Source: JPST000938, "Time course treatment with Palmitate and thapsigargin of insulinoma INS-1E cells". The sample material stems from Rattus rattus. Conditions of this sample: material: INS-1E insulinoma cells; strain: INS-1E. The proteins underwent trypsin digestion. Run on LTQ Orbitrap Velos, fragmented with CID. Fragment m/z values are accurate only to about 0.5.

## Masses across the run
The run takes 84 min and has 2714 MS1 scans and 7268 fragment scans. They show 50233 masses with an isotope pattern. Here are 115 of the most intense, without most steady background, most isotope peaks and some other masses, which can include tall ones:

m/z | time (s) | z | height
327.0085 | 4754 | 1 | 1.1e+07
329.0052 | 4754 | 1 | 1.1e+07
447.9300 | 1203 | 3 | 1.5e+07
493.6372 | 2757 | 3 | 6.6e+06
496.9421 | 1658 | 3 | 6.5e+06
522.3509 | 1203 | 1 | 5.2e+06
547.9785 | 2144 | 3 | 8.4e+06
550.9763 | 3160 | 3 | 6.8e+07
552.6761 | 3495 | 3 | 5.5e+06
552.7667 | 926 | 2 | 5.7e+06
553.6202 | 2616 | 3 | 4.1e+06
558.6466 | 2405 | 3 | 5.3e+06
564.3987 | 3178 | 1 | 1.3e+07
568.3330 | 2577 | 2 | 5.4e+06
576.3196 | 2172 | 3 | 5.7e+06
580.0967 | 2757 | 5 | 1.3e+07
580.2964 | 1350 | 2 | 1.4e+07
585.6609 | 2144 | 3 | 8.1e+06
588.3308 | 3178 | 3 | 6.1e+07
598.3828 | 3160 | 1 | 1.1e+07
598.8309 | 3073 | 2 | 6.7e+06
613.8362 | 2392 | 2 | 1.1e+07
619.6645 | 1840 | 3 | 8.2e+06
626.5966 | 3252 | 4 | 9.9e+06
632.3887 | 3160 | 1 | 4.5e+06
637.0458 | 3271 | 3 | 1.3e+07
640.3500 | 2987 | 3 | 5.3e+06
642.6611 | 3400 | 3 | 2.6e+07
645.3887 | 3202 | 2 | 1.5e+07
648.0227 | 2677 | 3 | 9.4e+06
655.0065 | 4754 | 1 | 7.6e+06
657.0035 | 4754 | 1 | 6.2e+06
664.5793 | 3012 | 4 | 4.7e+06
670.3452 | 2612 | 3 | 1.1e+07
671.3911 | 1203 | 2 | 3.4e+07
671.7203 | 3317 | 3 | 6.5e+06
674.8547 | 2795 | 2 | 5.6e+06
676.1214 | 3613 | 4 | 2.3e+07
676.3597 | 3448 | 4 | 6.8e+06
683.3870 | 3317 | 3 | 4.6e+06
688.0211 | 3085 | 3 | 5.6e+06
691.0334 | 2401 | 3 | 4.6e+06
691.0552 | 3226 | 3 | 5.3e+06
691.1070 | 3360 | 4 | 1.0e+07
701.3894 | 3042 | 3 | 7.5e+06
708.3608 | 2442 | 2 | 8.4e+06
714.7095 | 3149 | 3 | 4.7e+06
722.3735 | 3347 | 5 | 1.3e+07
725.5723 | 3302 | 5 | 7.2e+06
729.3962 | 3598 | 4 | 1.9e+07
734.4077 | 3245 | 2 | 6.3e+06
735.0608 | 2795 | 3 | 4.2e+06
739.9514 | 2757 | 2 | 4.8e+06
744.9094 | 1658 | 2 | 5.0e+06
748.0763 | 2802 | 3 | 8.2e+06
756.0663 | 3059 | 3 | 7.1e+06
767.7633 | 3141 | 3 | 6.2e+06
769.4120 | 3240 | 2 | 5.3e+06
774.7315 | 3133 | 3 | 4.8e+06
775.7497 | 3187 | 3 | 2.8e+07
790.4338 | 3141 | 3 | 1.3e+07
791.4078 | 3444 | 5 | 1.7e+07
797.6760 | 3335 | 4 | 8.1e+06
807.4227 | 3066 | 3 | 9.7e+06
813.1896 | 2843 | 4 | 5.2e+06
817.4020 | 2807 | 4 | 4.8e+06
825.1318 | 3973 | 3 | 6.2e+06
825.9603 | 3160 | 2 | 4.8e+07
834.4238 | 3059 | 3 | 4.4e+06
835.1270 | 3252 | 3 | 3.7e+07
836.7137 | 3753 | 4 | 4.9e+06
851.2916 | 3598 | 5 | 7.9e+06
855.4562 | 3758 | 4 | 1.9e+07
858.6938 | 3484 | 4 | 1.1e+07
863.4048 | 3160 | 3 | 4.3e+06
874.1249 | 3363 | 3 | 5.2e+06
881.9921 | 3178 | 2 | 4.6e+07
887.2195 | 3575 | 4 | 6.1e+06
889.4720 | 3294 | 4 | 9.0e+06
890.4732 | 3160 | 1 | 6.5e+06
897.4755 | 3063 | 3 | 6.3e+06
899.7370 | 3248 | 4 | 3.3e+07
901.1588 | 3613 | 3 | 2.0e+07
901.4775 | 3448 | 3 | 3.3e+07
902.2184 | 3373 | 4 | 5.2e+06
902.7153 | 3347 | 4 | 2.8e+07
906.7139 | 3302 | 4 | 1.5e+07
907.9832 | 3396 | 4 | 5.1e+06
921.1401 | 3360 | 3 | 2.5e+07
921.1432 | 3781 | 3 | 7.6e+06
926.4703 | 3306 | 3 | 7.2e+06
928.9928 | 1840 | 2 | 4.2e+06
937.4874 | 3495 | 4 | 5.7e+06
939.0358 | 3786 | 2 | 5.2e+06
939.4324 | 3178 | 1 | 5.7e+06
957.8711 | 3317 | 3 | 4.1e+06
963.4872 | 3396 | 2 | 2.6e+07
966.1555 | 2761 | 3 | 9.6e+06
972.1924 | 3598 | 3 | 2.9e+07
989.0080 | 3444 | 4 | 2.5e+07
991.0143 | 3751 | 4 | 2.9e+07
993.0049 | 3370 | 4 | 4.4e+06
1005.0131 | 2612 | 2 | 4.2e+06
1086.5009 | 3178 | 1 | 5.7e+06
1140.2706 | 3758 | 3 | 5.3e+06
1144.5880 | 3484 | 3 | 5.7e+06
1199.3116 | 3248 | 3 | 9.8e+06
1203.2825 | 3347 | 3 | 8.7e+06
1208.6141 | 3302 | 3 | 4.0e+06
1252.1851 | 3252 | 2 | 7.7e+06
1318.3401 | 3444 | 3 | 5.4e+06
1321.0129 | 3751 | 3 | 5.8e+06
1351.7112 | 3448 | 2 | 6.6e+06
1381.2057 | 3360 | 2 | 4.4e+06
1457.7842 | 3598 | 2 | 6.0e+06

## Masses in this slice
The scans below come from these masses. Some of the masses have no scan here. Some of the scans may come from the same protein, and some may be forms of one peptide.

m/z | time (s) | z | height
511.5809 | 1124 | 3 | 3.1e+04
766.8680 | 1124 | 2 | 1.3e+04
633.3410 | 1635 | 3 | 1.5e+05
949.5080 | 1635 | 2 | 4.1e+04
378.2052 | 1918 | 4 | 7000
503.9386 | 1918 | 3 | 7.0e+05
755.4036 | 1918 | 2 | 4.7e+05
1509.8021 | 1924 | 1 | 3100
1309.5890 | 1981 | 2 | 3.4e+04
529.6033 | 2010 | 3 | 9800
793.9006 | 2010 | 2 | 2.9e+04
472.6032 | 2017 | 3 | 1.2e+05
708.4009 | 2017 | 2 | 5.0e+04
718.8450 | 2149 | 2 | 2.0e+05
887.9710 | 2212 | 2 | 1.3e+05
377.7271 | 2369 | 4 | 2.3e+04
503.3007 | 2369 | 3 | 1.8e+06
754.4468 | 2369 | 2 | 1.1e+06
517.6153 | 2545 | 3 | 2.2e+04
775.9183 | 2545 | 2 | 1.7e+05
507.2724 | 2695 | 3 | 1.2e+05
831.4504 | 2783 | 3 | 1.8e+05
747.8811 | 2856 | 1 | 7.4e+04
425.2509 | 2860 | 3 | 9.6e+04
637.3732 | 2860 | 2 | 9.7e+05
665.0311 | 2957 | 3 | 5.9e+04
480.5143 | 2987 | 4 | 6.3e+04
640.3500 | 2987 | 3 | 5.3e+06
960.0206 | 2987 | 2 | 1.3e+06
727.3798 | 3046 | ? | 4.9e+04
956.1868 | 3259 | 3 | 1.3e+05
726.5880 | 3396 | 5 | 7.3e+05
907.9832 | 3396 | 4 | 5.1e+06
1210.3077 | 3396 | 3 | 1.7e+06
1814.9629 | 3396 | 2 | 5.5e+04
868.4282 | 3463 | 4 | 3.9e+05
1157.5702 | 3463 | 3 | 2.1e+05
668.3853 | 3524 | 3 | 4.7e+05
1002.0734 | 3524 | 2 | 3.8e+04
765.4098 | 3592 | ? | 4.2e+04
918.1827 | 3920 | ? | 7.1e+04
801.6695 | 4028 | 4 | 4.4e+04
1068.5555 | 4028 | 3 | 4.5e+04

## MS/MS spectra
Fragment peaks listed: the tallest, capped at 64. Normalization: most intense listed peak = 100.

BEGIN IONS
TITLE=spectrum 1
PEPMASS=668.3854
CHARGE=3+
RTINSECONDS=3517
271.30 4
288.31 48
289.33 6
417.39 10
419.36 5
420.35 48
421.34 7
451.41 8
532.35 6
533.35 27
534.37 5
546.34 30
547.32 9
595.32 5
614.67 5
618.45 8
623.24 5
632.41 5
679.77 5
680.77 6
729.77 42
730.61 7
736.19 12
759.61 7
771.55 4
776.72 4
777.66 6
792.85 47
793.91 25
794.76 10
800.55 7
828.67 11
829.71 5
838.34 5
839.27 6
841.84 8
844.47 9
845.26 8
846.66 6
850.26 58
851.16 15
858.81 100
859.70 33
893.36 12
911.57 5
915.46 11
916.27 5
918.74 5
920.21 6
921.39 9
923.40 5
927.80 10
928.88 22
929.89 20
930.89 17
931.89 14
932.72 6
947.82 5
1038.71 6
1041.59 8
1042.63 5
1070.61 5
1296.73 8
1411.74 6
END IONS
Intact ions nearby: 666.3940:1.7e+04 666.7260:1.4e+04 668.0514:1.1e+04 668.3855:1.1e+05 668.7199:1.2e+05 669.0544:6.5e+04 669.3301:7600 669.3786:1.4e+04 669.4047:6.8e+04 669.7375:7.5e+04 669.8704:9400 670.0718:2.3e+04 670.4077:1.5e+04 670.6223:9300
Match: [iTRAQ8plex]-DLILSVLQRDEELR, 99%
From: Synaptotagmin-like protein 4 (Sytl4, Q8VHQ7, Rattus norvegicus)
Assignments:
271.30 → y2-NH3
288.31 → y2
417.39 → y3
420.35 → b1
421.34 → b1 isotope
533.35 → b2
534.37 → b2 isotope
546.34 → y4
547.32 → y4 isotope
618.45 → a3
729.77 → b10(2+)
736.19 → y12(2+)
759.61 → b4
792.85 → y13(2+)
800.55 → y6-NH3
828.67 → b5-H2O
829.71 → b5-H2O isotope
846.66 → b5
858.81 → b12(2+)
915.46 → b13(2+)
1041.59 → y8-NH3
1042.63 → y8-NH3 isotope

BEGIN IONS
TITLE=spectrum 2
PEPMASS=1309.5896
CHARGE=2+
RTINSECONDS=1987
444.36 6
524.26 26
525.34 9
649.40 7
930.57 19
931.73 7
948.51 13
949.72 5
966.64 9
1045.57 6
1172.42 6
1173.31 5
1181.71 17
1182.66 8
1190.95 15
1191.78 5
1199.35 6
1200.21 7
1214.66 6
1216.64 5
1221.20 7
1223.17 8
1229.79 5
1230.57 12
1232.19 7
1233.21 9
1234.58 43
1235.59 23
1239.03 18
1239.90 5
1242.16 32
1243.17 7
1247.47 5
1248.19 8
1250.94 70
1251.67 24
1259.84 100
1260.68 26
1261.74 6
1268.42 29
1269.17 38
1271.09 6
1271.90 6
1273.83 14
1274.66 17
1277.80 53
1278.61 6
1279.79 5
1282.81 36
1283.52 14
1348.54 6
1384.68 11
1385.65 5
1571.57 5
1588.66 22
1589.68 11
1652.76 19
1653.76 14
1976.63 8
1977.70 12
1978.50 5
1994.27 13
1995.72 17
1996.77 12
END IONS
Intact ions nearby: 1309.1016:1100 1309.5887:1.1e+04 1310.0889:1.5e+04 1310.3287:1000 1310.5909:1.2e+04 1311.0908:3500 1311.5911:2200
Match: [iTRAQ8plex]-SQESGYYDRM[Oxidation]DYEDDRLR, 60%; alternatively something else, 40%
From: Matrin-3 (Matr3, P43244, Rattus norvegicus), if the peptide is right
Assignments:
444.36 → y3
649.40 → b3
948.51 → y7-H2O
966.64 → y7
1216.64 → b8-H2O
1234.58 → b8
1235.59 → b8 isotope
1384.68 → y10
1385.65 → y10 isotope
1652.76 → b11
1653.76 → b11 isotope

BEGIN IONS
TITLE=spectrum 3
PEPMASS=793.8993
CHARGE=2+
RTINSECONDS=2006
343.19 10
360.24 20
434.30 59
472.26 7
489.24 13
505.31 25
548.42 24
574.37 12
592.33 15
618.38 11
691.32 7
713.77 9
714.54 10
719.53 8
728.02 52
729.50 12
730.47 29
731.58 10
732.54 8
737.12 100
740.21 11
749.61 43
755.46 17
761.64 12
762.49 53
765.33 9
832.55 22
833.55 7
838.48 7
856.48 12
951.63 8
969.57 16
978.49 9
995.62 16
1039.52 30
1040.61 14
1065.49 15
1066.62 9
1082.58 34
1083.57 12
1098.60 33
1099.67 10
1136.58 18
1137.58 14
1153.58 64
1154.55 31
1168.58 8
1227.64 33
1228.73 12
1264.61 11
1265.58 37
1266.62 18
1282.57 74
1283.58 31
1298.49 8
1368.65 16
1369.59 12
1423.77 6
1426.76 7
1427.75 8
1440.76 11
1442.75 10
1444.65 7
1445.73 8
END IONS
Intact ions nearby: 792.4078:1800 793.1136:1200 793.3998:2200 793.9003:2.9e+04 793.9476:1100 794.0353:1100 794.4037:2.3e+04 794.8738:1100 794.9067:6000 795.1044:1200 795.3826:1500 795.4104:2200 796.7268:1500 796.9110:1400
Match: [iTRAQ8plex]-EASYTLEEARN, 99%
From: Nucleic acid binding protein (A0ABK0LB05, Rattus norvegicus)
Assignments:
343.19 → y3-NH3
360.24 → y3
434.30 → b1
472.26 → y4-NH3
489.24 → y4
505.31 → b2
574.37 → b3-H2O
592.33 → b3
618.38 → y5
728.02 → b10(2+)
755.46 → b4
832.55 → y7
833.55 → y7 isotope
838.48 → b5-H2O
856.48 → b5
951.63 → b6-H2O
969.57 → b6
978.49 → y8-NH3
995.62 → y8
1065.49 → y9-NH3
1066.62 → y9-NH3 isotope
1082.58 → y9
1083.57 → y9 isotope
1098.60 → b7
1099.67 → b7 isotope
1136.58 → y10-NH3
1137.58 → y10-NH3 isotope
1153.58 → y10
1154.55 → y10 isotope
1227.64 → b8
1228.73 → b8 isotope
1426.76 → a10

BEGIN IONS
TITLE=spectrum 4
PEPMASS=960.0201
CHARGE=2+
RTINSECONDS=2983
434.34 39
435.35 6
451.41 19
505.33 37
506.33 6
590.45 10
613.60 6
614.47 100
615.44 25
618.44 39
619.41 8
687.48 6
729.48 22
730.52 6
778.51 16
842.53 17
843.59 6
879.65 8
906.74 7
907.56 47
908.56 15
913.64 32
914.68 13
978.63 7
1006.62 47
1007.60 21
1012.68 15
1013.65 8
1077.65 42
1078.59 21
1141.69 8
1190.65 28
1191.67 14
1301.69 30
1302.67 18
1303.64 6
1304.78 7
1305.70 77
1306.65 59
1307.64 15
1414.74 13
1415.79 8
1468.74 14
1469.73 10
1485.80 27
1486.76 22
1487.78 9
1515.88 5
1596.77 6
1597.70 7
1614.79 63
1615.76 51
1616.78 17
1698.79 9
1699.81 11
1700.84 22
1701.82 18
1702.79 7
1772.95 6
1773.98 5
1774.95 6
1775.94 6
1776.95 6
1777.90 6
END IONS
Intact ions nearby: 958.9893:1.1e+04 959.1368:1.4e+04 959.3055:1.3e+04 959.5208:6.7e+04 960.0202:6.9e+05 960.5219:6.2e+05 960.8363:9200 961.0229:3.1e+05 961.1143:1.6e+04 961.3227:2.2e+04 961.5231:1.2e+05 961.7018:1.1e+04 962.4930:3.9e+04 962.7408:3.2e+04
Match: [iTRAQ8plex]-EAIC[Carbamidomethyl]EVALDYK[iTRAQ8plex], 99%
From: Spectrin beta chain (Sptbn1, A6JQC5, Rattus norvegicus)
Assignments:
434.34 → b1
435.35 → b1 isotope
451.41 → y1
505.33 → b2
506.33 → b2 isotope
590.45 → a3
614.47 → y2
615.44 → y2 isotope
618.44 → b3
619.41 → b3 isotope
729.48 → y3
730.52 → y3 isotope
778.51 → b4
842.53 → y4
843.59 → y4 isotope
907.56 → b5
908.56 → b5 isotope
913.64 → y5
914.68 → y5 isotope
978.63 → a6
1006.62 → b6
1007.60 → b6 isotope
1012.68 → y6
1013.65 → y6 isotope
1077.65 → b7
1078.59 → b7 isotope
1141.69 → y7
1190.65 → b8
1191.67 → b8 isotope
1301.69 → y8
1302.67 → y8 isotope
1305.70 → b9
1306.65 → b9 isotope
1414.74 → y9
1415.79 → y9 isotope
1468.74 → b10
1469.73 → b10 isotope
1485.80 → y10
1486.76 → y10 isotope

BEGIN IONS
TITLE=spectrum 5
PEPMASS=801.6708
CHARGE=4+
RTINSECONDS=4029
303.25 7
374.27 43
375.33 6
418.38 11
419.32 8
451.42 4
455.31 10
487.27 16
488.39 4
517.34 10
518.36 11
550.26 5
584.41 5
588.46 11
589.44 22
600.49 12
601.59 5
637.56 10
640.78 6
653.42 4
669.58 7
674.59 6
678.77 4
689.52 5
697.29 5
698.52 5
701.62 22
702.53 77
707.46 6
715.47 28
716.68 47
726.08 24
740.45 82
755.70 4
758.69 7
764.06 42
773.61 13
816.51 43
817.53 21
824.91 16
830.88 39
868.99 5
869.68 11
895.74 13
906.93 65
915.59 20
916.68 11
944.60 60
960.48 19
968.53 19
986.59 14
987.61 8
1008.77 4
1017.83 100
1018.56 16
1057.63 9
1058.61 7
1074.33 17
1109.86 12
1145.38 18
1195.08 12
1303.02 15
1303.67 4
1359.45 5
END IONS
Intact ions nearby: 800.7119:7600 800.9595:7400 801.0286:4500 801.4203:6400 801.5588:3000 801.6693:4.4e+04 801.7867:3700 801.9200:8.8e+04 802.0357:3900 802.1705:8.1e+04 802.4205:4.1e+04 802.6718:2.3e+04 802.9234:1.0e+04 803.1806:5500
Match: [iTRAQ8plex]-QGSLYHEM[Oxidation]AIEPLEDIAAVTDILAQR, 99%
From: Rhotekin (Rtkn, Q6V7V2, Rattus norvegicus)
Assignments:
303.25 → y2
374.27 → y3
375.33 → y3 isotope
487.27 → y4
488.39 → y4 isotope
600.49 → y5
601.59 → y5 isotope
669.58 → b9(2+)
715.47 → y6
726.08 → b10(2+)
816.51 → y7
817.53 → y7 isotope
895.74 → b13(2+)
915.59 → y8
916.68 → y8 isotope
960.48 → b14(2+) or y18-H2O(2+)
968.53 → y9-H2O
986.59 → y9
987.61 → y9 isotope
1017.83 → b15(2+)
1057.63 → y10
1058.61 → y10 isotope
1074.33 → b16(2+)
1109.86 → b17(2+)
1145.38 → b18(2+)
1195.08 → b19(2+)
1303.02 → b21(2+)
1359.45 → b22(2+)

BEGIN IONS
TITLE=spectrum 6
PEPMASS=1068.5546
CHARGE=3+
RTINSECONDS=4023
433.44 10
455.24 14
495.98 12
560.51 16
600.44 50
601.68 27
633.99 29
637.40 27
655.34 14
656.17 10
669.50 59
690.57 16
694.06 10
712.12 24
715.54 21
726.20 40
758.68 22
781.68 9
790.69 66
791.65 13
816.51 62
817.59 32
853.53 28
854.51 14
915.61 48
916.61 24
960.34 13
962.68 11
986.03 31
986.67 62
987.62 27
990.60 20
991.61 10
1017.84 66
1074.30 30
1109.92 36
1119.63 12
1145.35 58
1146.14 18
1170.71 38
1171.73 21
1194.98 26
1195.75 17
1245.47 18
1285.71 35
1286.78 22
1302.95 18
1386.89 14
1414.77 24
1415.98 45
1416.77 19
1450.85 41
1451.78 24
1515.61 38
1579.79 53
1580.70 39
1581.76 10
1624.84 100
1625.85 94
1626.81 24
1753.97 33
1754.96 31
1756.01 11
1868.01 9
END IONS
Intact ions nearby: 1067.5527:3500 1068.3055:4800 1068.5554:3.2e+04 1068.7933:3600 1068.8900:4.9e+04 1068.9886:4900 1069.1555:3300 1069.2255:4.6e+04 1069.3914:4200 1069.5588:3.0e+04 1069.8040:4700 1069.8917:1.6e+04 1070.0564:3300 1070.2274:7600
Same neutral mass as scan 5, in a different charge state and at about the same time. Recurring here: that scan's b18(2+), b19(2+), b21(2+), y5, y6, y7, y8 and y9.
Match: [iTRAQ8plex]-QGSLYHEM[Oxidation]AIEPLEDIAAVTDILAQR, 99%
From: Rhotekin (Rtkn, Q6V7V2, Rattus norvegicus)
Assignments:
433.44 → b1
495.98 → b6(2+)
560.51 → b7(2+)
600.44 → y5
633.99 → b8(2+)
669.50 → b9(2+)
690.57 → b4
715.54 → y6
726.20 → b10(2+)
790.69 → b11(2+)
816.51 → y7
817.59 → y7 isotope
853.53 → b5
854.51 → b5 isotope
915.61 → y8
916.61 → y8 isotope
960.34 → b14(2+)
986.67 → y9
987.62 → y9 isotope
990.60 → b6
991.61 → b6 isotope
1017.84 → b15(2+)
1074.30 → b16(2+)
1109.92 → b17(2+)
1119.63 → b7
1145.35 → b18(2+)
1170.71 → y11
1171.73 → y11 isotope
1194.98 → b19(2+)
1245.47 → b20(2+)
1285.71 → y12
1286.78 → y12 isotope
1302.95 → b21(2+)
1414.77 → y13
1415.98 → b23(2+)
1450.85 → b10
1451.78 → b10 isotope
1515.61 → b25(2+)
1579.79 → b11
1580.70 → b11 isotope
1624.84 → y15
1625.85 → y15 isotope
1753.97 → y16
1754.96 → y16 isotope

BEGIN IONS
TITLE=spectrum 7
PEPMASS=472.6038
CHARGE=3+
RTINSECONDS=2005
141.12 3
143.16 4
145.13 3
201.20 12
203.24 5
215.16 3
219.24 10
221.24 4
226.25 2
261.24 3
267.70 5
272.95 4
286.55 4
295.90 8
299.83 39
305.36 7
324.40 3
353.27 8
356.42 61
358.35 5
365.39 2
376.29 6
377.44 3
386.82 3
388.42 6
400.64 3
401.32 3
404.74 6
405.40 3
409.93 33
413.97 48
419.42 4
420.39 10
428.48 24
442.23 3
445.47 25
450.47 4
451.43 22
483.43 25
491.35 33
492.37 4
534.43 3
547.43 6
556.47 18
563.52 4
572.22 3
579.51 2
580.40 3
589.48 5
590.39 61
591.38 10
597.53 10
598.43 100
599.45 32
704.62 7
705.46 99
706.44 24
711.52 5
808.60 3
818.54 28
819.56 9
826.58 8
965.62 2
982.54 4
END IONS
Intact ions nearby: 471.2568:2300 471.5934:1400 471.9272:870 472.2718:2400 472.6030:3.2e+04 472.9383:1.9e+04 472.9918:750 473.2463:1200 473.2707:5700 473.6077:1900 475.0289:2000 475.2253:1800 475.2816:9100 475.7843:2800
Match: [iTRAQ8plex]-DAVDLM[Oxidation]K[iTRAQ8plex], 99%
From: Biphenyl hydrolase like (Bphl, F7FBS0, Rattus norvegicus)
Assignments:
226.25 → y1(2+)
299.83 → y2(2+)
353.27 → b4(2+)
356.42 → y3(2+)
409.93 → b5(2+)
413.97 → y4(2+)
420.39 → b1
451.43 → y1
483.43 → b6(2+)
491.35 → b2
492.37 → b2 isotope
580.40 → y2-H2O
590.39 → b3
591.38 → b3 isotope
598.43 → y2
599.45 → y2 isotope
705.46 → b4
706.44 → b4 isotope
711.52 → y3
818.54 → b5
819.56 → b5 isotope
826.58 → y4
965.62 → b6

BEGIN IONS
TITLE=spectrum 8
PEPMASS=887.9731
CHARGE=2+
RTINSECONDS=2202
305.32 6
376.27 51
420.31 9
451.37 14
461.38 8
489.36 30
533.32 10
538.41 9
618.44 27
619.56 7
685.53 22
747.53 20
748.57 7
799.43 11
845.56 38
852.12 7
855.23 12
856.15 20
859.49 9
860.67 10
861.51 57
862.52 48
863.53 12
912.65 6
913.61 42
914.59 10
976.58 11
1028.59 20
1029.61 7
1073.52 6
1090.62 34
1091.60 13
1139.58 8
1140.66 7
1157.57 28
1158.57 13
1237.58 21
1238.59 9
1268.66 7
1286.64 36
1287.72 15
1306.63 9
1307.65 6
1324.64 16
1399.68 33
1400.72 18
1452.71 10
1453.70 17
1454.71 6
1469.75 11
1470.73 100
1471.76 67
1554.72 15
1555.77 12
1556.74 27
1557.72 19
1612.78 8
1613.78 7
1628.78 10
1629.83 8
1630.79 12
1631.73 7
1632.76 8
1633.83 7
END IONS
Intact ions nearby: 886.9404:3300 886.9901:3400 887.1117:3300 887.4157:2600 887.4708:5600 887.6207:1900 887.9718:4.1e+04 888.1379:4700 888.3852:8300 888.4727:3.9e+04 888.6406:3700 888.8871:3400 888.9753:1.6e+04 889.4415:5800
Match: [iTRAQ8plex]-AIEEN[Deamidated]NNFSK[iTRAQ8plex], 45%; alternatively [iTRAQ8plex]-ALEEN[Deamidated]NNFSK[iTRAQ8plex], 45%
Leucine and isoleucine cannot be told apart here.
From: Stathmin (Stmn1, P13668, Rattus norvegicus) (or a close relative)
Assignments, taking the likeliest candidate:
376.27 → b1
451.37 → y1
461.38 → a2
489.36 → b2
538.41 → y2
618.44 → b3
619.56 → b3 isotope
685.53 → y3
747.53 → b4
748.57 → b4 isotope
799.43 → y4
913.61 → y5
914.59 → y5 isotope
976.58 → b6
1028.59 → y6
1029.61 → y6 isotope
1073.52 → b7-NH3
1090.62 → b7
1091.60 → b7 isotope
1139.58 → y7-H2O
1157.57 → y7
1158.57 → y7 isotope
1237.58 → b8
1238.59 → b8 isotope
1268.66 → y8-H2O
1286.64 → y8
1287.72 → y8 isotope
1306.63 → b9-H2O
1324.64 → b9
1399.68 → y9
1400.72 → y9 isotope

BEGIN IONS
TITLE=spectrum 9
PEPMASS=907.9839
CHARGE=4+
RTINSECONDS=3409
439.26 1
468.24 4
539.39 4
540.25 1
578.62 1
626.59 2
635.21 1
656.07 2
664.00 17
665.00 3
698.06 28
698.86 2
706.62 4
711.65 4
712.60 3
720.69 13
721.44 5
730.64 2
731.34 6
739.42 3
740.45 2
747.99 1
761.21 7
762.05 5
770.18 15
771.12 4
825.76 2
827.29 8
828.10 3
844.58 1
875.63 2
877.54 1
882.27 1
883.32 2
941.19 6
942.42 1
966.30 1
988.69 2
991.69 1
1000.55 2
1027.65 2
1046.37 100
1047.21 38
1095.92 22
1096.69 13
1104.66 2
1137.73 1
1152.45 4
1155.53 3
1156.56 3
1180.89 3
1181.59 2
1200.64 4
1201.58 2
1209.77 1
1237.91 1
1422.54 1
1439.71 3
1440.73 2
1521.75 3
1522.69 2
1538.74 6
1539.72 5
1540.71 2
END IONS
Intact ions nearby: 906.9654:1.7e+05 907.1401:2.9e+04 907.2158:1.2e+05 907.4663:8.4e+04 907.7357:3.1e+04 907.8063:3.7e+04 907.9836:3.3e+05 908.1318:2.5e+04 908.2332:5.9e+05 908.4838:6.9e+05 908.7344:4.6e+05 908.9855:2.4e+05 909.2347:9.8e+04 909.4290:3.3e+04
Match: [iTRAQ8plex]-YASIC[Carbamidomethyl]QQNGIVPIVEPEILPDGDHDLK[iTRAQ8plex], 99%
From: Fructose-bisphosphate aldolase A (Aldoa, P05065, Rattus norvegicus) (or a close relative)
Assignments:
468.24 → b1
539.39 → b2
540.25 → b2 isotope
664.00 → b9(2+)
698.06 → y16(3+)
720.69 → b10(2+)
739.42 → b4
740.45 → b4 isotope
770.18 → b11(2+)
827.29 → y12(2+)
941.19 → y14(2+)
1046.37 → y16(2+)
1095.92 → y17(2+)
1155.53 → b7
1156.56 → b7 isotope
1180.89 → y19(2+)
1200.64 → y8
1201.58 → y8 isotope
1439.71 → b10
1440.73 → b10 isotope
1521.75 → b11-NH3
1522.69 → b11-NH3 isotope

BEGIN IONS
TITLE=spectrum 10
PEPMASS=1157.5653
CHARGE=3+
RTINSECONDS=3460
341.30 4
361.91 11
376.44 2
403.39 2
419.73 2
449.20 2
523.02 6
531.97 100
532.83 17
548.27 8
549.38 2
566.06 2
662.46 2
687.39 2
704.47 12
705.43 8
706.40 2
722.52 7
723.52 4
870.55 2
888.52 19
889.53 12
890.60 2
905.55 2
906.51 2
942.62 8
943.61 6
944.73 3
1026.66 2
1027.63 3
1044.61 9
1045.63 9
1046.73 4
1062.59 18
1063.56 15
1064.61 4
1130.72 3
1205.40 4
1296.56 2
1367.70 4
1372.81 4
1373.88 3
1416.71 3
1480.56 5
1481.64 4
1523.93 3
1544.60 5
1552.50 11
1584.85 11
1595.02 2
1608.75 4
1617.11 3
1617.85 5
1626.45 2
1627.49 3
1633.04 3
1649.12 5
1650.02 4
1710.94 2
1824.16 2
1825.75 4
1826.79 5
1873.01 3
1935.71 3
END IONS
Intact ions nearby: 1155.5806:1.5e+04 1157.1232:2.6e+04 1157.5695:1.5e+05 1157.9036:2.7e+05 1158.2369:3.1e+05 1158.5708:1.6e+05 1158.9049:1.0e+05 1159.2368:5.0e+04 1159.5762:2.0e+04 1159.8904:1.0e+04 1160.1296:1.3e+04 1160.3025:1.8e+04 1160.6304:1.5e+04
Match: [iTRAQ8plex]-GSLGM[Oxidation]NC[Carbamidomethyl]QQALQTLIQETDPGADYRIDR, 90%
From: Golgi apparatus protein 1 (Glg1, Q62638, Rattus norvegicus)
Assignments:
361.91 → y5(2+)
403.39 → y3
449.20 → b2
531.97 → y9(2+)
704.47 → y5-H2O or y12(2+)
722.52 → y5
723.52 → y5 isotope
1044.61 → y9-H2O
1062.59 → y9
1063.56 → y9 isotope
1205.40 → b19(2+)
1296.56 → b9
1367.70 → b10
1608.75 → b12

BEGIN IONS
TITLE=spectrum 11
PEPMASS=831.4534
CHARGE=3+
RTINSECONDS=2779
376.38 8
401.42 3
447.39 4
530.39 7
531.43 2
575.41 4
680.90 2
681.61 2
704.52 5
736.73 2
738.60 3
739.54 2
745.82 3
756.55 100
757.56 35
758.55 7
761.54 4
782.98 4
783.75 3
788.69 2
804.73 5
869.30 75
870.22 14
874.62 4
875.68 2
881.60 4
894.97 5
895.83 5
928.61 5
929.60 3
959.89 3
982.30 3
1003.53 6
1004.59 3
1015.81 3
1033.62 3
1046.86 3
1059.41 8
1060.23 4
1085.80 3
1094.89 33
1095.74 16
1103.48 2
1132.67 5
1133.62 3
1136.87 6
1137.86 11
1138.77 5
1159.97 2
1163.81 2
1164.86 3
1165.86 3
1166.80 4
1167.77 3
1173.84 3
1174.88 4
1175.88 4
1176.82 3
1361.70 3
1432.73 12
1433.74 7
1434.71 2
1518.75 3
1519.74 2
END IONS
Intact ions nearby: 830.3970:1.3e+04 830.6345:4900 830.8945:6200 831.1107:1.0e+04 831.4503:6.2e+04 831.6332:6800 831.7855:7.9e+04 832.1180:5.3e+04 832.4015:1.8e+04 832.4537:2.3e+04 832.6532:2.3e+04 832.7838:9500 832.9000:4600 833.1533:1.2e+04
Match: [iTRAQ8plex]-AAQEGLEEK[iTRAQ8plex]GDPEELLR, 99%
From: Spectrin repeat containing nuclear envelope protein 1 (Syne1, A0ABK0LEP2, Rattus norvegicus)
Assignments:
376.38 → b1
401.42 → y3
447.39 → b2
530.39 → y4
531.43 → y4 isotope
575.41 → b3
680.90 → y9(2+)
704.52 → b4
738.60 → y6-H2O
756.55 → y6
757.56 → y6 isotope
761.54 → b5
869.30 → b11(2+)
874.62 → b6
875.68 → b6 isotope
928.61 → y8
929.60 → y8 isotope
982.30 → b13(2+)
1132.67 → b8
1133.62 → b8 isotope

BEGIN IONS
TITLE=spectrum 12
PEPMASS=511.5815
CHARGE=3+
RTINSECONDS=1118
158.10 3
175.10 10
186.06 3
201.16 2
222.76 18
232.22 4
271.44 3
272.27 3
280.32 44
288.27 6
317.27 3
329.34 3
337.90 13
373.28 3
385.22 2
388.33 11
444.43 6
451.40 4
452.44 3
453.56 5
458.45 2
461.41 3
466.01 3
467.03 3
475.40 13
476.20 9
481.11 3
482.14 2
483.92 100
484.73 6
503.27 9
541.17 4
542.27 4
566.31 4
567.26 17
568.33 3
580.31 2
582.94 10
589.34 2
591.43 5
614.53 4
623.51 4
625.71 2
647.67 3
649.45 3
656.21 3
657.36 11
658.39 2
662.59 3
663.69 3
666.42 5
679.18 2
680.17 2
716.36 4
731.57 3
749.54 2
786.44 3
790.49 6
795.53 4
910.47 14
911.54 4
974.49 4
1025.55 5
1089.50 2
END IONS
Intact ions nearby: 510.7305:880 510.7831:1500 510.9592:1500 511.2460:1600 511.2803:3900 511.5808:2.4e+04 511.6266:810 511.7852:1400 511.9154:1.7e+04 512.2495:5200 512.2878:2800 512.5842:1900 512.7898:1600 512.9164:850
Match: [iTRAQ8plex]-M[Oxidation]DYEDDRLR, 99%
From: Matrin-3 (Matr3, P43244, Rattus norvegicus)
Assignments:
175.10 → y1
222.76 → y3(2+)
280.32 → y4(2+)
288.27 → y2
337.90 → y5(2+)
444.43 → y3
483.92 → y7(2+)
567.26 → b2
568.33 → b2 isotope
623.51 → b7(2+)
657.36 → y5-NH3
658.39 → y5-NH3 isotope
974.49 → b5
1089.50 → b6

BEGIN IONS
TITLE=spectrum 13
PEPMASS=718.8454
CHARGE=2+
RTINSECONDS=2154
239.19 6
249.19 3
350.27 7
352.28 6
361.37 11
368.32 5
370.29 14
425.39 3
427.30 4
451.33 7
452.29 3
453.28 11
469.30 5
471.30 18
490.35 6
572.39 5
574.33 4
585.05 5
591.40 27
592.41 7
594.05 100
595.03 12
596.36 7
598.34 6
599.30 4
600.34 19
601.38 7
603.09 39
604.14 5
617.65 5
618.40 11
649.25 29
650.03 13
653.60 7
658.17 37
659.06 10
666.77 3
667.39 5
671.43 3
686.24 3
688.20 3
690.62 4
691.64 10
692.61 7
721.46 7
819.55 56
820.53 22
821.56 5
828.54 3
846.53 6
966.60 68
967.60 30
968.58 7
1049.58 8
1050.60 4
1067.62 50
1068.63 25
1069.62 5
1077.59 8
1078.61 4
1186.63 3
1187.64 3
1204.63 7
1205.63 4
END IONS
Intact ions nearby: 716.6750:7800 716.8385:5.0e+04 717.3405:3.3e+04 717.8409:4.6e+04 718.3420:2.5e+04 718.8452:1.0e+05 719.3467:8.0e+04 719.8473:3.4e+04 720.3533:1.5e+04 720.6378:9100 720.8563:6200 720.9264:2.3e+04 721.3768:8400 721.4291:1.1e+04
Match: not identified

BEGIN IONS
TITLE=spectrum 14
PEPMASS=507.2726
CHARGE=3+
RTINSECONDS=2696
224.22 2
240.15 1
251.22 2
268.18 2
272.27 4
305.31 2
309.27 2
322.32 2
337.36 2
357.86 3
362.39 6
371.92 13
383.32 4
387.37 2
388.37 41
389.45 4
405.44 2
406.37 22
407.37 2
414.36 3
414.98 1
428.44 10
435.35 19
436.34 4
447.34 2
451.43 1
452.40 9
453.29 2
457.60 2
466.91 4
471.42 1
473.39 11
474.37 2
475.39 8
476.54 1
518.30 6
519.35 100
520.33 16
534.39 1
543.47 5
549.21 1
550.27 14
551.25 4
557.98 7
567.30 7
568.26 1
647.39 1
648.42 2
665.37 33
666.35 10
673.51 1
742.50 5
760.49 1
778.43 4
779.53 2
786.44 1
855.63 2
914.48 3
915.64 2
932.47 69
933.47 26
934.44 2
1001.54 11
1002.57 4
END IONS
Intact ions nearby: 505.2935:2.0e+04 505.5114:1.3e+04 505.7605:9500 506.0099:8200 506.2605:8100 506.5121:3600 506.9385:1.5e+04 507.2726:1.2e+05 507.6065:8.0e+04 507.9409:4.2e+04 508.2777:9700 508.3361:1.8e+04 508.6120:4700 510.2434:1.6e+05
Match: [iTRAQ8plex]-TLPS[Dehydrated]GLDDYPR, 85%; alternatively something else, 15%
From: Mannosyl-oligosaccharide glucosidase (Mogs, O88941, Rattus norvegicus)
Assignments:
272.27 → y2
371.92 → b5(2+)
406.37 → b1
407.37 → b1 isotope
428.44 → b6(2+)
435.35 → y3
436.34 → y3 isotope
519.35 → b2
520.33 → b2 isotope
543.47 → b8(2+)
550.27 → y4
551.25 → y4 isotope
557.98 → y10(2+)
665.37 → y5
666.35 → y5 isotope
742.50 → b5
778.43 → y6
779.53 → y6 isotope
855.63 → b6
1001.54 → y9
1002.57 → y9 isotope

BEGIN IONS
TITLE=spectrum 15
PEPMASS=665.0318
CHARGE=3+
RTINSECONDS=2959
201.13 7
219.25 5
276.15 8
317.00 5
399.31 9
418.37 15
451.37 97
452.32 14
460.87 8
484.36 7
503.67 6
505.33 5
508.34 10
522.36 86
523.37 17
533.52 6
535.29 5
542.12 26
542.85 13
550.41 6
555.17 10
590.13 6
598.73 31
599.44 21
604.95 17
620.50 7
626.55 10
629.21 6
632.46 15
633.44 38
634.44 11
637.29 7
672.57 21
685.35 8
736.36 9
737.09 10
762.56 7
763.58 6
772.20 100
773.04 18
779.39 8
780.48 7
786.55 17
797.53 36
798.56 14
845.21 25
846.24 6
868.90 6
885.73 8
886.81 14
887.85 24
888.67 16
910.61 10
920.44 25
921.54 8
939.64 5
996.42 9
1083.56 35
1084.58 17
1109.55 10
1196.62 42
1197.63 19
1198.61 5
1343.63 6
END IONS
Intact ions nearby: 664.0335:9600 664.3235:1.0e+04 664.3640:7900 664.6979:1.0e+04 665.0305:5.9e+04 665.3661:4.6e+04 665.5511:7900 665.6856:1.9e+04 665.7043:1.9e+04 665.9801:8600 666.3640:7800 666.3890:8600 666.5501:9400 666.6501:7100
Match: [iTRAQ8plex]-LSDGNEYLFQAK[iTRAQ8plex], 99%
From: Spectrin beta chain (Sptbn1, A6JQC5, Rattus norvegicus)
Assignments:
399.31 → y4(2+)
418.37 → b1
451.37 → y1
452.32 → y1 isotope
460.87 → b6(2+)
522.36 → y2
523.37 → y2 isotope
533.52 → b7-H2O(2+)
542.12 → b7(2+)
598.73 → b8(2+)
620.50 → b3
632.46 → y3-H2O
633.44 → y3-NH3
634.44 → y3-NH3 isotope
672.57 → b9(2+)
772.20 → b11(2+)
779.39 → y11-H2O(2+) or y4-H2O
797.53 → y4
798.56 → y4 isotope
910.61 → y5
920.44 → b6
921.54 → b6 isotope
1083.56 → b7
1084.58 → b7 isotope
1196.62 → b8
1197.63 → b8 isotope
1343.63 → b9

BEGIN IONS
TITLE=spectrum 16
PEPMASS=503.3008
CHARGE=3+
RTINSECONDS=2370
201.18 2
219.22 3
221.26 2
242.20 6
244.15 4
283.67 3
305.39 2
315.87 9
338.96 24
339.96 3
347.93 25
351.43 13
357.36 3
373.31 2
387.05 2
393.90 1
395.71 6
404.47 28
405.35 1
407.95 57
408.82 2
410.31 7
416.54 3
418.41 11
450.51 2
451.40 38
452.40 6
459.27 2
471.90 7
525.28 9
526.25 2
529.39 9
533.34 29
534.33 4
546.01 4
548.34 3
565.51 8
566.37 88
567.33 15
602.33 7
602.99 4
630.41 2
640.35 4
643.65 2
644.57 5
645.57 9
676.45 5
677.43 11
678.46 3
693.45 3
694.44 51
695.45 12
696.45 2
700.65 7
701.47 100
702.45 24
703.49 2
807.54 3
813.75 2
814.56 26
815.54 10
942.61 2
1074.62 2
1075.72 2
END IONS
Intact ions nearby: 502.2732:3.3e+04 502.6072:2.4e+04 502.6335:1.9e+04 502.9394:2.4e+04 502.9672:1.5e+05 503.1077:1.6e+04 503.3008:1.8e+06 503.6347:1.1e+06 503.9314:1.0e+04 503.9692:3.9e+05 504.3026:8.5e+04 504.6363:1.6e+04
Match: [iTRAQ8plex]-LDPALQDK[iTRAQ8plex], 99%
From: Golgi apparatus protein 1 (Glg1, Q62638, Rattus norvegicus)
Assignments:
315.87 → b3(2+)
347.93 → y3(2+)
351.43 → b4(2+)
404.47 → y4(2+)
407.95 → b5(2+)
418.41 → b1
451.40 → y1
452.40 → y1 isotope
471.90 → b6(2+)
529.39 → b7(2+)
533.34 → b2
534.33 → b2 isotope
546.01 → y7(2+)
548.34 → y2-H2O
566.37 → y2
567.33 → y2 isotope
630.41 → b3
676.45 → y3-H2O
677.43 → y3-NH3
678.46 → y3-NH3 isotope
694.44 → y3
695.45 → y3 isotope
701.47 → b4
702.45 → b4 isotope
807.54 → y4
814.56 → b5
815.54 → b5 isotope
942.61 → b6

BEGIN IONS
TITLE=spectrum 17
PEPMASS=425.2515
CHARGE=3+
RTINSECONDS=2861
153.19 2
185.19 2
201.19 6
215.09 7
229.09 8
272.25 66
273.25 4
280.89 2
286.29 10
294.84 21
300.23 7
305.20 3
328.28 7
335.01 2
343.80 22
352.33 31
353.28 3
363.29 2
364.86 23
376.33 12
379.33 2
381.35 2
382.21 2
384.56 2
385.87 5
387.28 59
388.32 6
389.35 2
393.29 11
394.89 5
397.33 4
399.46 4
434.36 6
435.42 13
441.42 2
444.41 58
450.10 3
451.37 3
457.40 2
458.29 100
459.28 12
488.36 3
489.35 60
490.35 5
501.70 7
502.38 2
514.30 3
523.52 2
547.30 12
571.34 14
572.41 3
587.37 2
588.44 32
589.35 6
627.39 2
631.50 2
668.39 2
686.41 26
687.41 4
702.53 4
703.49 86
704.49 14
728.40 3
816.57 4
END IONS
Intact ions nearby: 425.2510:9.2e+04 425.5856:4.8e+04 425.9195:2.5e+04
Match: [iTRAQ8plex]-ALVDLADPR, 99%
From: Neuroendocrine convertase 1 (Pcsk1, P28840, Rattus norvegicus)
Assignments:
272.25 → y2
286.29 → y5(2+)
294.84 → b3(2+)
352.33 → b4(2+)
376.33 → b1
387.28 → y3
388.32 → y3 isotope
393.29 → y7(2+)
435.42 → b6-H2O(2+)
444.41 → b6(2+)
458.29 → y4
459.28 → y4 isotope
489.35 → b2
490.35 → b2 isotope
571.34 → y5
572.41 → y5 isotope
588.44 → b3
589.35 → b3 isotope
686.41 → y6
687.41 → y6 isotope
703.49 → b4
704.49 → b4 isotope
816.57 → b5

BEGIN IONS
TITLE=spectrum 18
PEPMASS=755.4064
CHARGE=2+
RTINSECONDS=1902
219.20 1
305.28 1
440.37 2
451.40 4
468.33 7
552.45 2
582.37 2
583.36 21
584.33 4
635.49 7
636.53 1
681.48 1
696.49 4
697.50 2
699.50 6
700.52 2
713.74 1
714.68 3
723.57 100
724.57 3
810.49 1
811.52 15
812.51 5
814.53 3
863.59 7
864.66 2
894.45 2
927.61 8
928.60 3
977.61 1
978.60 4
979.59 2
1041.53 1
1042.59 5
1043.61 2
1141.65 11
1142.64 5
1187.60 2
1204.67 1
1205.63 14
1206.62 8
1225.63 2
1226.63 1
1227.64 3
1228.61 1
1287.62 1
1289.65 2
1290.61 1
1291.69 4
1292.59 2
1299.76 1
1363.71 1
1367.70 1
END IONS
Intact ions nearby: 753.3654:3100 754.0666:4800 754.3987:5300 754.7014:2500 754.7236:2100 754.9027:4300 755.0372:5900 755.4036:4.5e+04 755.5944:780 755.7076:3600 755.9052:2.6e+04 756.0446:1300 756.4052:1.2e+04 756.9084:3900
Match: [iTRAQ8plex]-YDIDM[Oxidation]TK[iTRAQ8plex], 99%
From: NADH dehydrogenase [ubiquinone] iron-sulfur protein 8, mitochondrial (Ndufs8, A0A8I6AL00, Rattus norvegicus)
Assignments:
440.37 → a1
451.40 → y1
468.33 → b1
552.45 → y2
583.36 → b2
584.33 → b2 isotope
696.49 → b3
697.50 → b3 isotope
699.50 → y3
700.52 → y3 isotope
811.52 → b4
812.51 → b4 isotope
814.53 → y4
927.61 → y5
928.60 → y5 isotope
1041.53 → b6-H2O
1042.59 → y6
1043.61 → y6 isotope

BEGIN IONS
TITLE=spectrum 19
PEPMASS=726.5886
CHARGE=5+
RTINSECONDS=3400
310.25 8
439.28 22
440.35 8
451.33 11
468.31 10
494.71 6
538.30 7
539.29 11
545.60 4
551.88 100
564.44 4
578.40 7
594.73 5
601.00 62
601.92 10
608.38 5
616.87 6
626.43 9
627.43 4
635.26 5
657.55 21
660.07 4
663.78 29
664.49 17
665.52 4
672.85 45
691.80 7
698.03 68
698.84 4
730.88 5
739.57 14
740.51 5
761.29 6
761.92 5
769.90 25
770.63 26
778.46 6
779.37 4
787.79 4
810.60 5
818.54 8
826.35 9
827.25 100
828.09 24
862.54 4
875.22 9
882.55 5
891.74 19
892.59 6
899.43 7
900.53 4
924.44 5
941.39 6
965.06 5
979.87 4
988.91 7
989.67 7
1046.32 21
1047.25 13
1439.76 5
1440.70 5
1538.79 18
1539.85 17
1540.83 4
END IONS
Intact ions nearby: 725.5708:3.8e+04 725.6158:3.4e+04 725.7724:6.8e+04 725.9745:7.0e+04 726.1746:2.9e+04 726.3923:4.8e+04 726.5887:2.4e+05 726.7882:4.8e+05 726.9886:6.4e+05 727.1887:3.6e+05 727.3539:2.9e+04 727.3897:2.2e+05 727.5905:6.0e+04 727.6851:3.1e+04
The same neutral mass as scan 9, in a different charge state and at about the same time. The peaks in common include that scan's b1, b2, b4, b9(2+), b10, y12(2+), y16(2+) and y16(3+).
Match: [iTRAQ8plex]-YASIC[Carbamidomethyl]QQNGIVPIVEPEILPDGDHDLK[iTRAQ8plex], 99%
From: Fructose-bisphosphate aldolase A (Aldoa, P05065, Rattus norvegicus) (or a close relative)
Assignments:
451.33 → y1
468.31 → b1
494.71 → y6(2+)
539.29 → b2
564.44 → y2
601.00 → y8(2+)
608.38 → b3-H2O
626.43 → b3
627.43 → b3 isotope
657.55 → y9(2+)
663.78 → b9(2+)
698.03 → y16(3+)
739.57 → b4
740.51 → b4 isotope
778.46 → y11(2+)
818.54 → b12(2+)
827.25 → y12(2+)
875.22 → b13(2+)
891.74 → y13(2+)
899.43 → b5
900.53 → b5 isotope
924.44 → b14(2+)
1046.32 → y16(2+)
1439.76 → b10
1440.70 → b10 isotope
1538.79 → b11
1539.85 → b11 isotope

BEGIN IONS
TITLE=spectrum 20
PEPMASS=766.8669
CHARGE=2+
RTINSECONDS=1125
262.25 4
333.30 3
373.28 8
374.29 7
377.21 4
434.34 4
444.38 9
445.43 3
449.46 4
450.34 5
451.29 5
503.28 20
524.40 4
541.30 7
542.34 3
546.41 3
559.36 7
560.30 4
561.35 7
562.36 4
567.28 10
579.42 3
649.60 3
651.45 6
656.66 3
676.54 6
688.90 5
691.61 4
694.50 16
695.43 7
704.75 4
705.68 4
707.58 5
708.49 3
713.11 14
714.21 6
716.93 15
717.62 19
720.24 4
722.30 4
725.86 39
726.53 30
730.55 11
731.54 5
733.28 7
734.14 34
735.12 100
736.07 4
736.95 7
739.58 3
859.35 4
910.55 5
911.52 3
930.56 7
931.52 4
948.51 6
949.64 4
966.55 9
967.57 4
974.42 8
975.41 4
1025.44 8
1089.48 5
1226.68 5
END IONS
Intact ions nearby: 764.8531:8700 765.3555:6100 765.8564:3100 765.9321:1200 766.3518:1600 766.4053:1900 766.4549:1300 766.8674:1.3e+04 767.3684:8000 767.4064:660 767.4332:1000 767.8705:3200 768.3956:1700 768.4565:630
The same neutral mass as scan 12, at another charge and at about the same time. Shared peaks include that scan's b2, b5, b6 and y3.
Match: [iTRAQ8plex]-M[Oxidation]DYEDDRLR, 90%
From: Matrin-3 (Matr3, P43244, Rattus norvegicus)
Assignments:
444.38 → y3
445.43 → y3 isotope
559.36 → y4
567.28 → b2
730.55 → b3
731.54 → b3 isotope
859.35 → b4
948.51 → y7-H2O
949.64 → y7-H2O isotope
966.55 → y7
967.57 → y7 isotope
974.42 → b5
975.41 → b5 isotope
1089.48 → b6

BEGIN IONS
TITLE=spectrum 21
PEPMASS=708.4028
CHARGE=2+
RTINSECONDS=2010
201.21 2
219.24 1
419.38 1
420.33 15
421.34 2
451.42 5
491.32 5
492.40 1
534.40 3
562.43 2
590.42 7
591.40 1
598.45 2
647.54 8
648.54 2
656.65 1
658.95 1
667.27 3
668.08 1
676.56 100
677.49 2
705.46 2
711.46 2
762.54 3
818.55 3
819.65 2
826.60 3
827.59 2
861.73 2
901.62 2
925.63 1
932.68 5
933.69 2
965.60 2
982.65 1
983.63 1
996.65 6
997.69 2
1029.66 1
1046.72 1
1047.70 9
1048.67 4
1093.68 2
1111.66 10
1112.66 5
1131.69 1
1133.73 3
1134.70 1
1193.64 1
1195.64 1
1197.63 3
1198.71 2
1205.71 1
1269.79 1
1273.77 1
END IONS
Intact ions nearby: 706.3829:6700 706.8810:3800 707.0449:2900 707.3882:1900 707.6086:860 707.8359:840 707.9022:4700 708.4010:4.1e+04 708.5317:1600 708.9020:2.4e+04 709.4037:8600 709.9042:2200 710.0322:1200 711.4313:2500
The same neutral mass as scan 7, at another charge and at about the same time. The peaks in common include that scan's b2, b3, b4, b5, b6, y1, y2 and y4.
Match: [iTRAQ8plex]-DAVDLM[Oxidation]K[iTRAQ8plex], 99%
From: Biphenyl hydrolase like (Bphl, F7FBS0, Rattus norvegicus)
Assignments:
420.33 → b1
421.34 → b1 isotope
451.42 → y1
491.32 → b2
492.40 → b2 isotope
562.43 → a3
590.42 → b3
591.40 → b3 isotope
598.45 → y2
705.46 → b4
818.55 → b5
819.65 → b5 isotope
826.60 → y4
827.59 → y4 isotope
965.60 → b6
996.65 → y6
997.69 → y6 isotope

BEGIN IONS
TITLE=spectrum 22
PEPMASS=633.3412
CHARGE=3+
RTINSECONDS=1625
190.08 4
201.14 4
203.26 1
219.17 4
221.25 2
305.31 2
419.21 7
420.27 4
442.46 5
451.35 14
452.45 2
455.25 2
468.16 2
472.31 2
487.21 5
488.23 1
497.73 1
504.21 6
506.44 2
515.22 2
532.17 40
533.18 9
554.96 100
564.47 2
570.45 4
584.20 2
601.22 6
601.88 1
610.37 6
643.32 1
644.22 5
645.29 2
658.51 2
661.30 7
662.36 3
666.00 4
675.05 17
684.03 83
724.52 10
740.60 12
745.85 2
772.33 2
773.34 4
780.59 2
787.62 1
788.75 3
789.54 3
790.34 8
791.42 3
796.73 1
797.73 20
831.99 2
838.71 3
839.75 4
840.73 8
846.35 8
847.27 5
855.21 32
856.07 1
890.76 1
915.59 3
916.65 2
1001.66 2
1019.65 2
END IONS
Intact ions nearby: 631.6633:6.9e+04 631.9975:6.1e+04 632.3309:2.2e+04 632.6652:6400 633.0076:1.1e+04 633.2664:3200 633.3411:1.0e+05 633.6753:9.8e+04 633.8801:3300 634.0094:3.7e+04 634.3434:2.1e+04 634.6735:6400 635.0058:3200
Match: [Acetyl]-M[Oxidation]DNIEEPQK[iTRAQ8plex]K[iTRAQ8plex], 99%
From: Activating transcription factor 7 interacting protein (Atf7ip, A0A8I5ZNS2, Rattus norvegicus)
Assignments:
190.08 → b1
419.21 → b3
442.46 → y2(2+)
451.35 → y1
452.45 → y1 isotope
504.21 → a4
532.17 → b4 or y8(3+)
554.96 → y4(2+)
610.37 → y5-H2O(2+)
644.22 → b5-NH3
645.29 → b5-NH3 isotope
661.30 → b5
662.36 → b5 isotope
675.05 → y6-H2O(2+)
684.03 → y6(2+)
724.52 → b9(2+)
740.60 → y7(2+)
773.34 → b6-NH3
790.34 → b6
791.42 → b6 isotope
797.73 → y8(2+)
855.21 → y9(2+)

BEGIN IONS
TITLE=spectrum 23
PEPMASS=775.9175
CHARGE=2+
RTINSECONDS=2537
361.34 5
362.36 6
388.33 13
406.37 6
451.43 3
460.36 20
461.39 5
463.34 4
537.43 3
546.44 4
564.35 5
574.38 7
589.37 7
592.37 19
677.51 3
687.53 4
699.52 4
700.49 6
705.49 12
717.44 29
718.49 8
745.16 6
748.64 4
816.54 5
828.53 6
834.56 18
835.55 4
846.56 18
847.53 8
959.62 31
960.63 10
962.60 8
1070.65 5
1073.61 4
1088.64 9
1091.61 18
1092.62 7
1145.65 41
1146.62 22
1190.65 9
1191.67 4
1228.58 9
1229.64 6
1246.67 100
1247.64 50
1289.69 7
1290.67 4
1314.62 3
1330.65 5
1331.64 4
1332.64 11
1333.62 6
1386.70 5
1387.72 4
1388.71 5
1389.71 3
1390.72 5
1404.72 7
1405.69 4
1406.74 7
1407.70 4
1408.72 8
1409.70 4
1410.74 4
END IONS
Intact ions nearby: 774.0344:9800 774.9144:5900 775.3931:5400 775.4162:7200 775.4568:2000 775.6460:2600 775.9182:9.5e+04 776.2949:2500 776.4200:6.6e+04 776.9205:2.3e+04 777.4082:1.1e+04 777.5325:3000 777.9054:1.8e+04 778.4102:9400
Match: [iTRAQ8plex]-TGELEQEVVSR, 99%
From: Drebrin-like protein (Dbnl, Q9JHL4, Rattus norvegicus)
Assignments:
361.34 → y3
406.37 → b1
460.36 → y4
461.39 → y4 isotope
463.34 → b2
564.35 → a3
574.38 → b3-H2O
589.37 → y5
592.37 → b3
677.51 → a4
687.53 → b4-H2O
699.52 → y6-H2O
700.49 → y6-NH3
705.49 → b4
717.44 → y6
718.49 → y6 isotope
816.54 → b5-H2O
828.53 → y7-H2O
834.56 → b5
835.55 → b5 isotope
846.56 → y7
847.53 → y7 isotope
959.62 → y8
960.63 → y8 isotope
962.60 → b6
1070.65 → y9-H2O
1073.61 → b7-H2O
1088.64 → y9
1091.61 → b7
1092.62 → b7 isotope
1145.65 → y10
1146.62 → y10 isotope
1190.65 → b8
1191.67 → b8 isotope
1289.69 → b9
1290.67 → b9 isotope

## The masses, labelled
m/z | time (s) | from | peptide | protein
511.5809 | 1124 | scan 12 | [iTRAQ8plex]-M[Oxidation]DYEDDRLR | Matr3
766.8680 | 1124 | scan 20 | [iTRAQ8plex]-M[Oxidation]DYEDDRLR | Matr3
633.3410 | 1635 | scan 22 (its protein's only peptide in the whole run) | [Acetyl]-M[Oxidation]DNIEEPQK[iTRAQ8plex]K[iTRAQ8plex] | Atf7ip (rests on one peptide)
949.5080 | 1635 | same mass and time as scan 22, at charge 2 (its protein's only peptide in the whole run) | [Acetyl]-M[Oxidation]DNIEEPQK[iTRAQ8plex]K[iTRAQ8plex] | Atf7ip (rests on one peptide)
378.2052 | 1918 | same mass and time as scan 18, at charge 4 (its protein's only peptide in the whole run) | [iTRAQ8plex]-YDIDM[Oxidation]TK[iTRAQ8plex] | Ndufs8 (rests on one peptide)
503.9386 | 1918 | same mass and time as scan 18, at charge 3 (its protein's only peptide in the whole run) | [iTRAQ8plex]-YDIDM[Oxidation]TK[iTRAQ8plex] | Ndufs8 (rests on one peptide)
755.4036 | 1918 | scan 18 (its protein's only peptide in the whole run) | [iTRAQ8plex]-YDIDM[Oxidation]TK[iTRAQ8plex] | Ndufs8 (rests on one peptide)
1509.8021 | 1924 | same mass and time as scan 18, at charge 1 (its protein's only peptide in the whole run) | [iTRAQ8plex]-YDIDM[Oxidation]TK[iTRAQ8plex] | Ndufs8 (rests on one peptide)
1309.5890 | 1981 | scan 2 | [iTRAQ8plex]-SQESGYYDRM[Oxidation]DYEDDRLR (uncertain) | Matr3, if the peptide is right
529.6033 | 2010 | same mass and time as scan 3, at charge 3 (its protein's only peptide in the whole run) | [iTRAQ8plex]-EASYTLEEARN | Nucleic acid binding protein (A0ABK0LB05) (rests on one peptide)
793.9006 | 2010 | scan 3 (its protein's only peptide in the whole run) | [iTRAQ8plex]-EASYTLEEARN | Nucleic acid binding protein (A0ABK0LB05) (rests on one peptide)
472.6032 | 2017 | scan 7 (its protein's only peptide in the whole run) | [iTRAQ8plex]-DAVDLM[Oxidation]K[iTRAQ8plex] | Bphl (rests on one peptide)
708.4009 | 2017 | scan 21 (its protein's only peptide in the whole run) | [iTRAQ8plex]-DAVDLM[Oxidation]K[iTRAQ8plex] | Bphl (rests on one peptide)
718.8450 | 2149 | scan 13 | no label | -
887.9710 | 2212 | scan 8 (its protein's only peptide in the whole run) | [iTRAQ8plex]-AIEEN[Deamidated]NNFSK[iTRAQ8plex] (I or L uncertain) | Stmn1 (or a close relative) (rests on one peptide)
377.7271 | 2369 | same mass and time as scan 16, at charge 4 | [iTRAQ8plex]-LDPALQDK[iTRAQ8plex] | Glg1
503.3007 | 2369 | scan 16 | [iTRAQ8plex]-LDPALQDK[iTRAQ8plex] | Glg1
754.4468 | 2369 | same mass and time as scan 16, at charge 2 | [iTRAQ8plex]-LDPALQDK[iTRAQ8plex] | Glg1
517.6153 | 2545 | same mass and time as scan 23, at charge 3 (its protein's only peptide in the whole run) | [iTRAQ8plex]-TGELEQEVVSR | Dbnl (rests on one peptide)
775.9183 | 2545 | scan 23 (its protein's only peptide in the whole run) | [iTRAQ8plex]-TGELEQEVVSR | Dbnl (rests on one peptide)
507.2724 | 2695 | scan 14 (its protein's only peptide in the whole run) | [iTRAQ8plex]-TLPS[Dehydrated]GLDDYPR | Mogs (rests on one peptide)
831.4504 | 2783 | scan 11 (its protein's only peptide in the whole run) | [iTRAQ8plex]-AAQEGLEEK[iTRAQ8plex]GDPEELLR | Syne1 (rests on one peptide)
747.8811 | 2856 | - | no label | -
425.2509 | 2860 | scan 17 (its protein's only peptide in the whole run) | [iTRAQ8plex]-ALVDLADPR | Pcsk1 (rests on one peptide)
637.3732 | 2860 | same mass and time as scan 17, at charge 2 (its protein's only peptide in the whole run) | [iTRAQ8plex]-ALVDLADPR | Pcsk1 (rests on one peptide)
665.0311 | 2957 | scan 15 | [iTRAQ8plex]-LSDGNEYLFQAK[iTRAQ8plex] | Sptbn1
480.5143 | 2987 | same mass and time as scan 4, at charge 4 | [iTRAQ8plex]-EAIC[Carbamidomethyl]EVALDYK[iTRAQ8plex] | Sptbn1
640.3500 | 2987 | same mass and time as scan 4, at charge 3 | [iTRAQ8plex]-EAIC[Carbamidomethyl]EVALDYK[iTRAQ8plex] | Sptbn1
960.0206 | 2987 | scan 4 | [iTRAQ8plex]-EAIC[Carbamidomethyl]EVALDYK[iTRAQ8plex] | Sptbn1
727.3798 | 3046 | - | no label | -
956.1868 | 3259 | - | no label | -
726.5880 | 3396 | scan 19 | [iTRAQ8plex]-YASIC[Carbamidomethyl]QQNGIVPIVEPEILPDGDHDLK[iTRAQ8plex] | Aldoa (or a close relative)
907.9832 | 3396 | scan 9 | [iTRAQ8plex]-YASIC[Carbamidomethyl]QQNGIVPIVEPEILPDGDHDLK[iTRAQ8plex] | Aldoa (or a close relative)
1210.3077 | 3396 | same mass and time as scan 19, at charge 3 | [iTRAQ8plex]-YASIC[Carbamidomethyl]QQNGIVPIVEPEILPDGDHDLK[iTRAQ8plex] | Aldoa (or a close relative)
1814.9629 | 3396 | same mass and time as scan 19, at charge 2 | [iTRAQ8plex]-YASIC[Carbamidomethyl]QQNGIVPIVEPEILPDGDHDLK[iTRAQ8plex] | Aldoa (or a close relative)
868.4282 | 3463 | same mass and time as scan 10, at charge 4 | [iTRAQ8plex]-GSLGM[Oxidation]NC[Carbamidomethyl]QQALQTLIQETDPGADYRIDR | Glg1
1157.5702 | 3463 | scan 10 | [iTRAQ8plex]-GSLGM[Oxidation]NC[Carbamidomethyl]QQALQTLIQETDPGADYRIDR | Glg1
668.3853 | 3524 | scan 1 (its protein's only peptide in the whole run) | [iTRAQ8plex]-DLILSVLQRDEELR | Sytl4 (rests on one peptide)
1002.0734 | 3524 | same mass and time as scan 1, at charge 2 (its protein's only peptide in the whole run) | [iTRAQ8plex]-DLILSVLQRDEELR | Sytl4 (rests on one peptide)
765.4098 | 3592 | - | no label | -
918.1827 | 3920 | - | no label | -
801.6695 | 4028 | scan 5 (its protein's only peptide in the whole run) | [iTRAQ8plex]-QGSLYHEM[Oxidation]AIEPLEDIAAVTDILAQR | Rtkn (rests on one peptide)
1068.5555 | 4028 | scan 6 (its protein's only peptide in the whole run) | [iTRAQ8plex]-QGSLYHEM[Oxidation]AIEPLEDIAAVTDILAQR | Rtkn (rests on one peptide)

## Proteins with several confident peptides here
- Scans 4 and 15: 2 peptides of Spectrin beta chain (Sptbn1, A6JQC5, Rattus norvegicus). These scans cover residues 2258-2268 and 2278-2289 of its 2363 residues.
- Scans 10 and 16: 2 peptides of Golgi apparatus protein 1 (Glg1, Q62638, Rattus norvegicus). These scans cover residues 466-493 and 623-630 of its 1171 residues.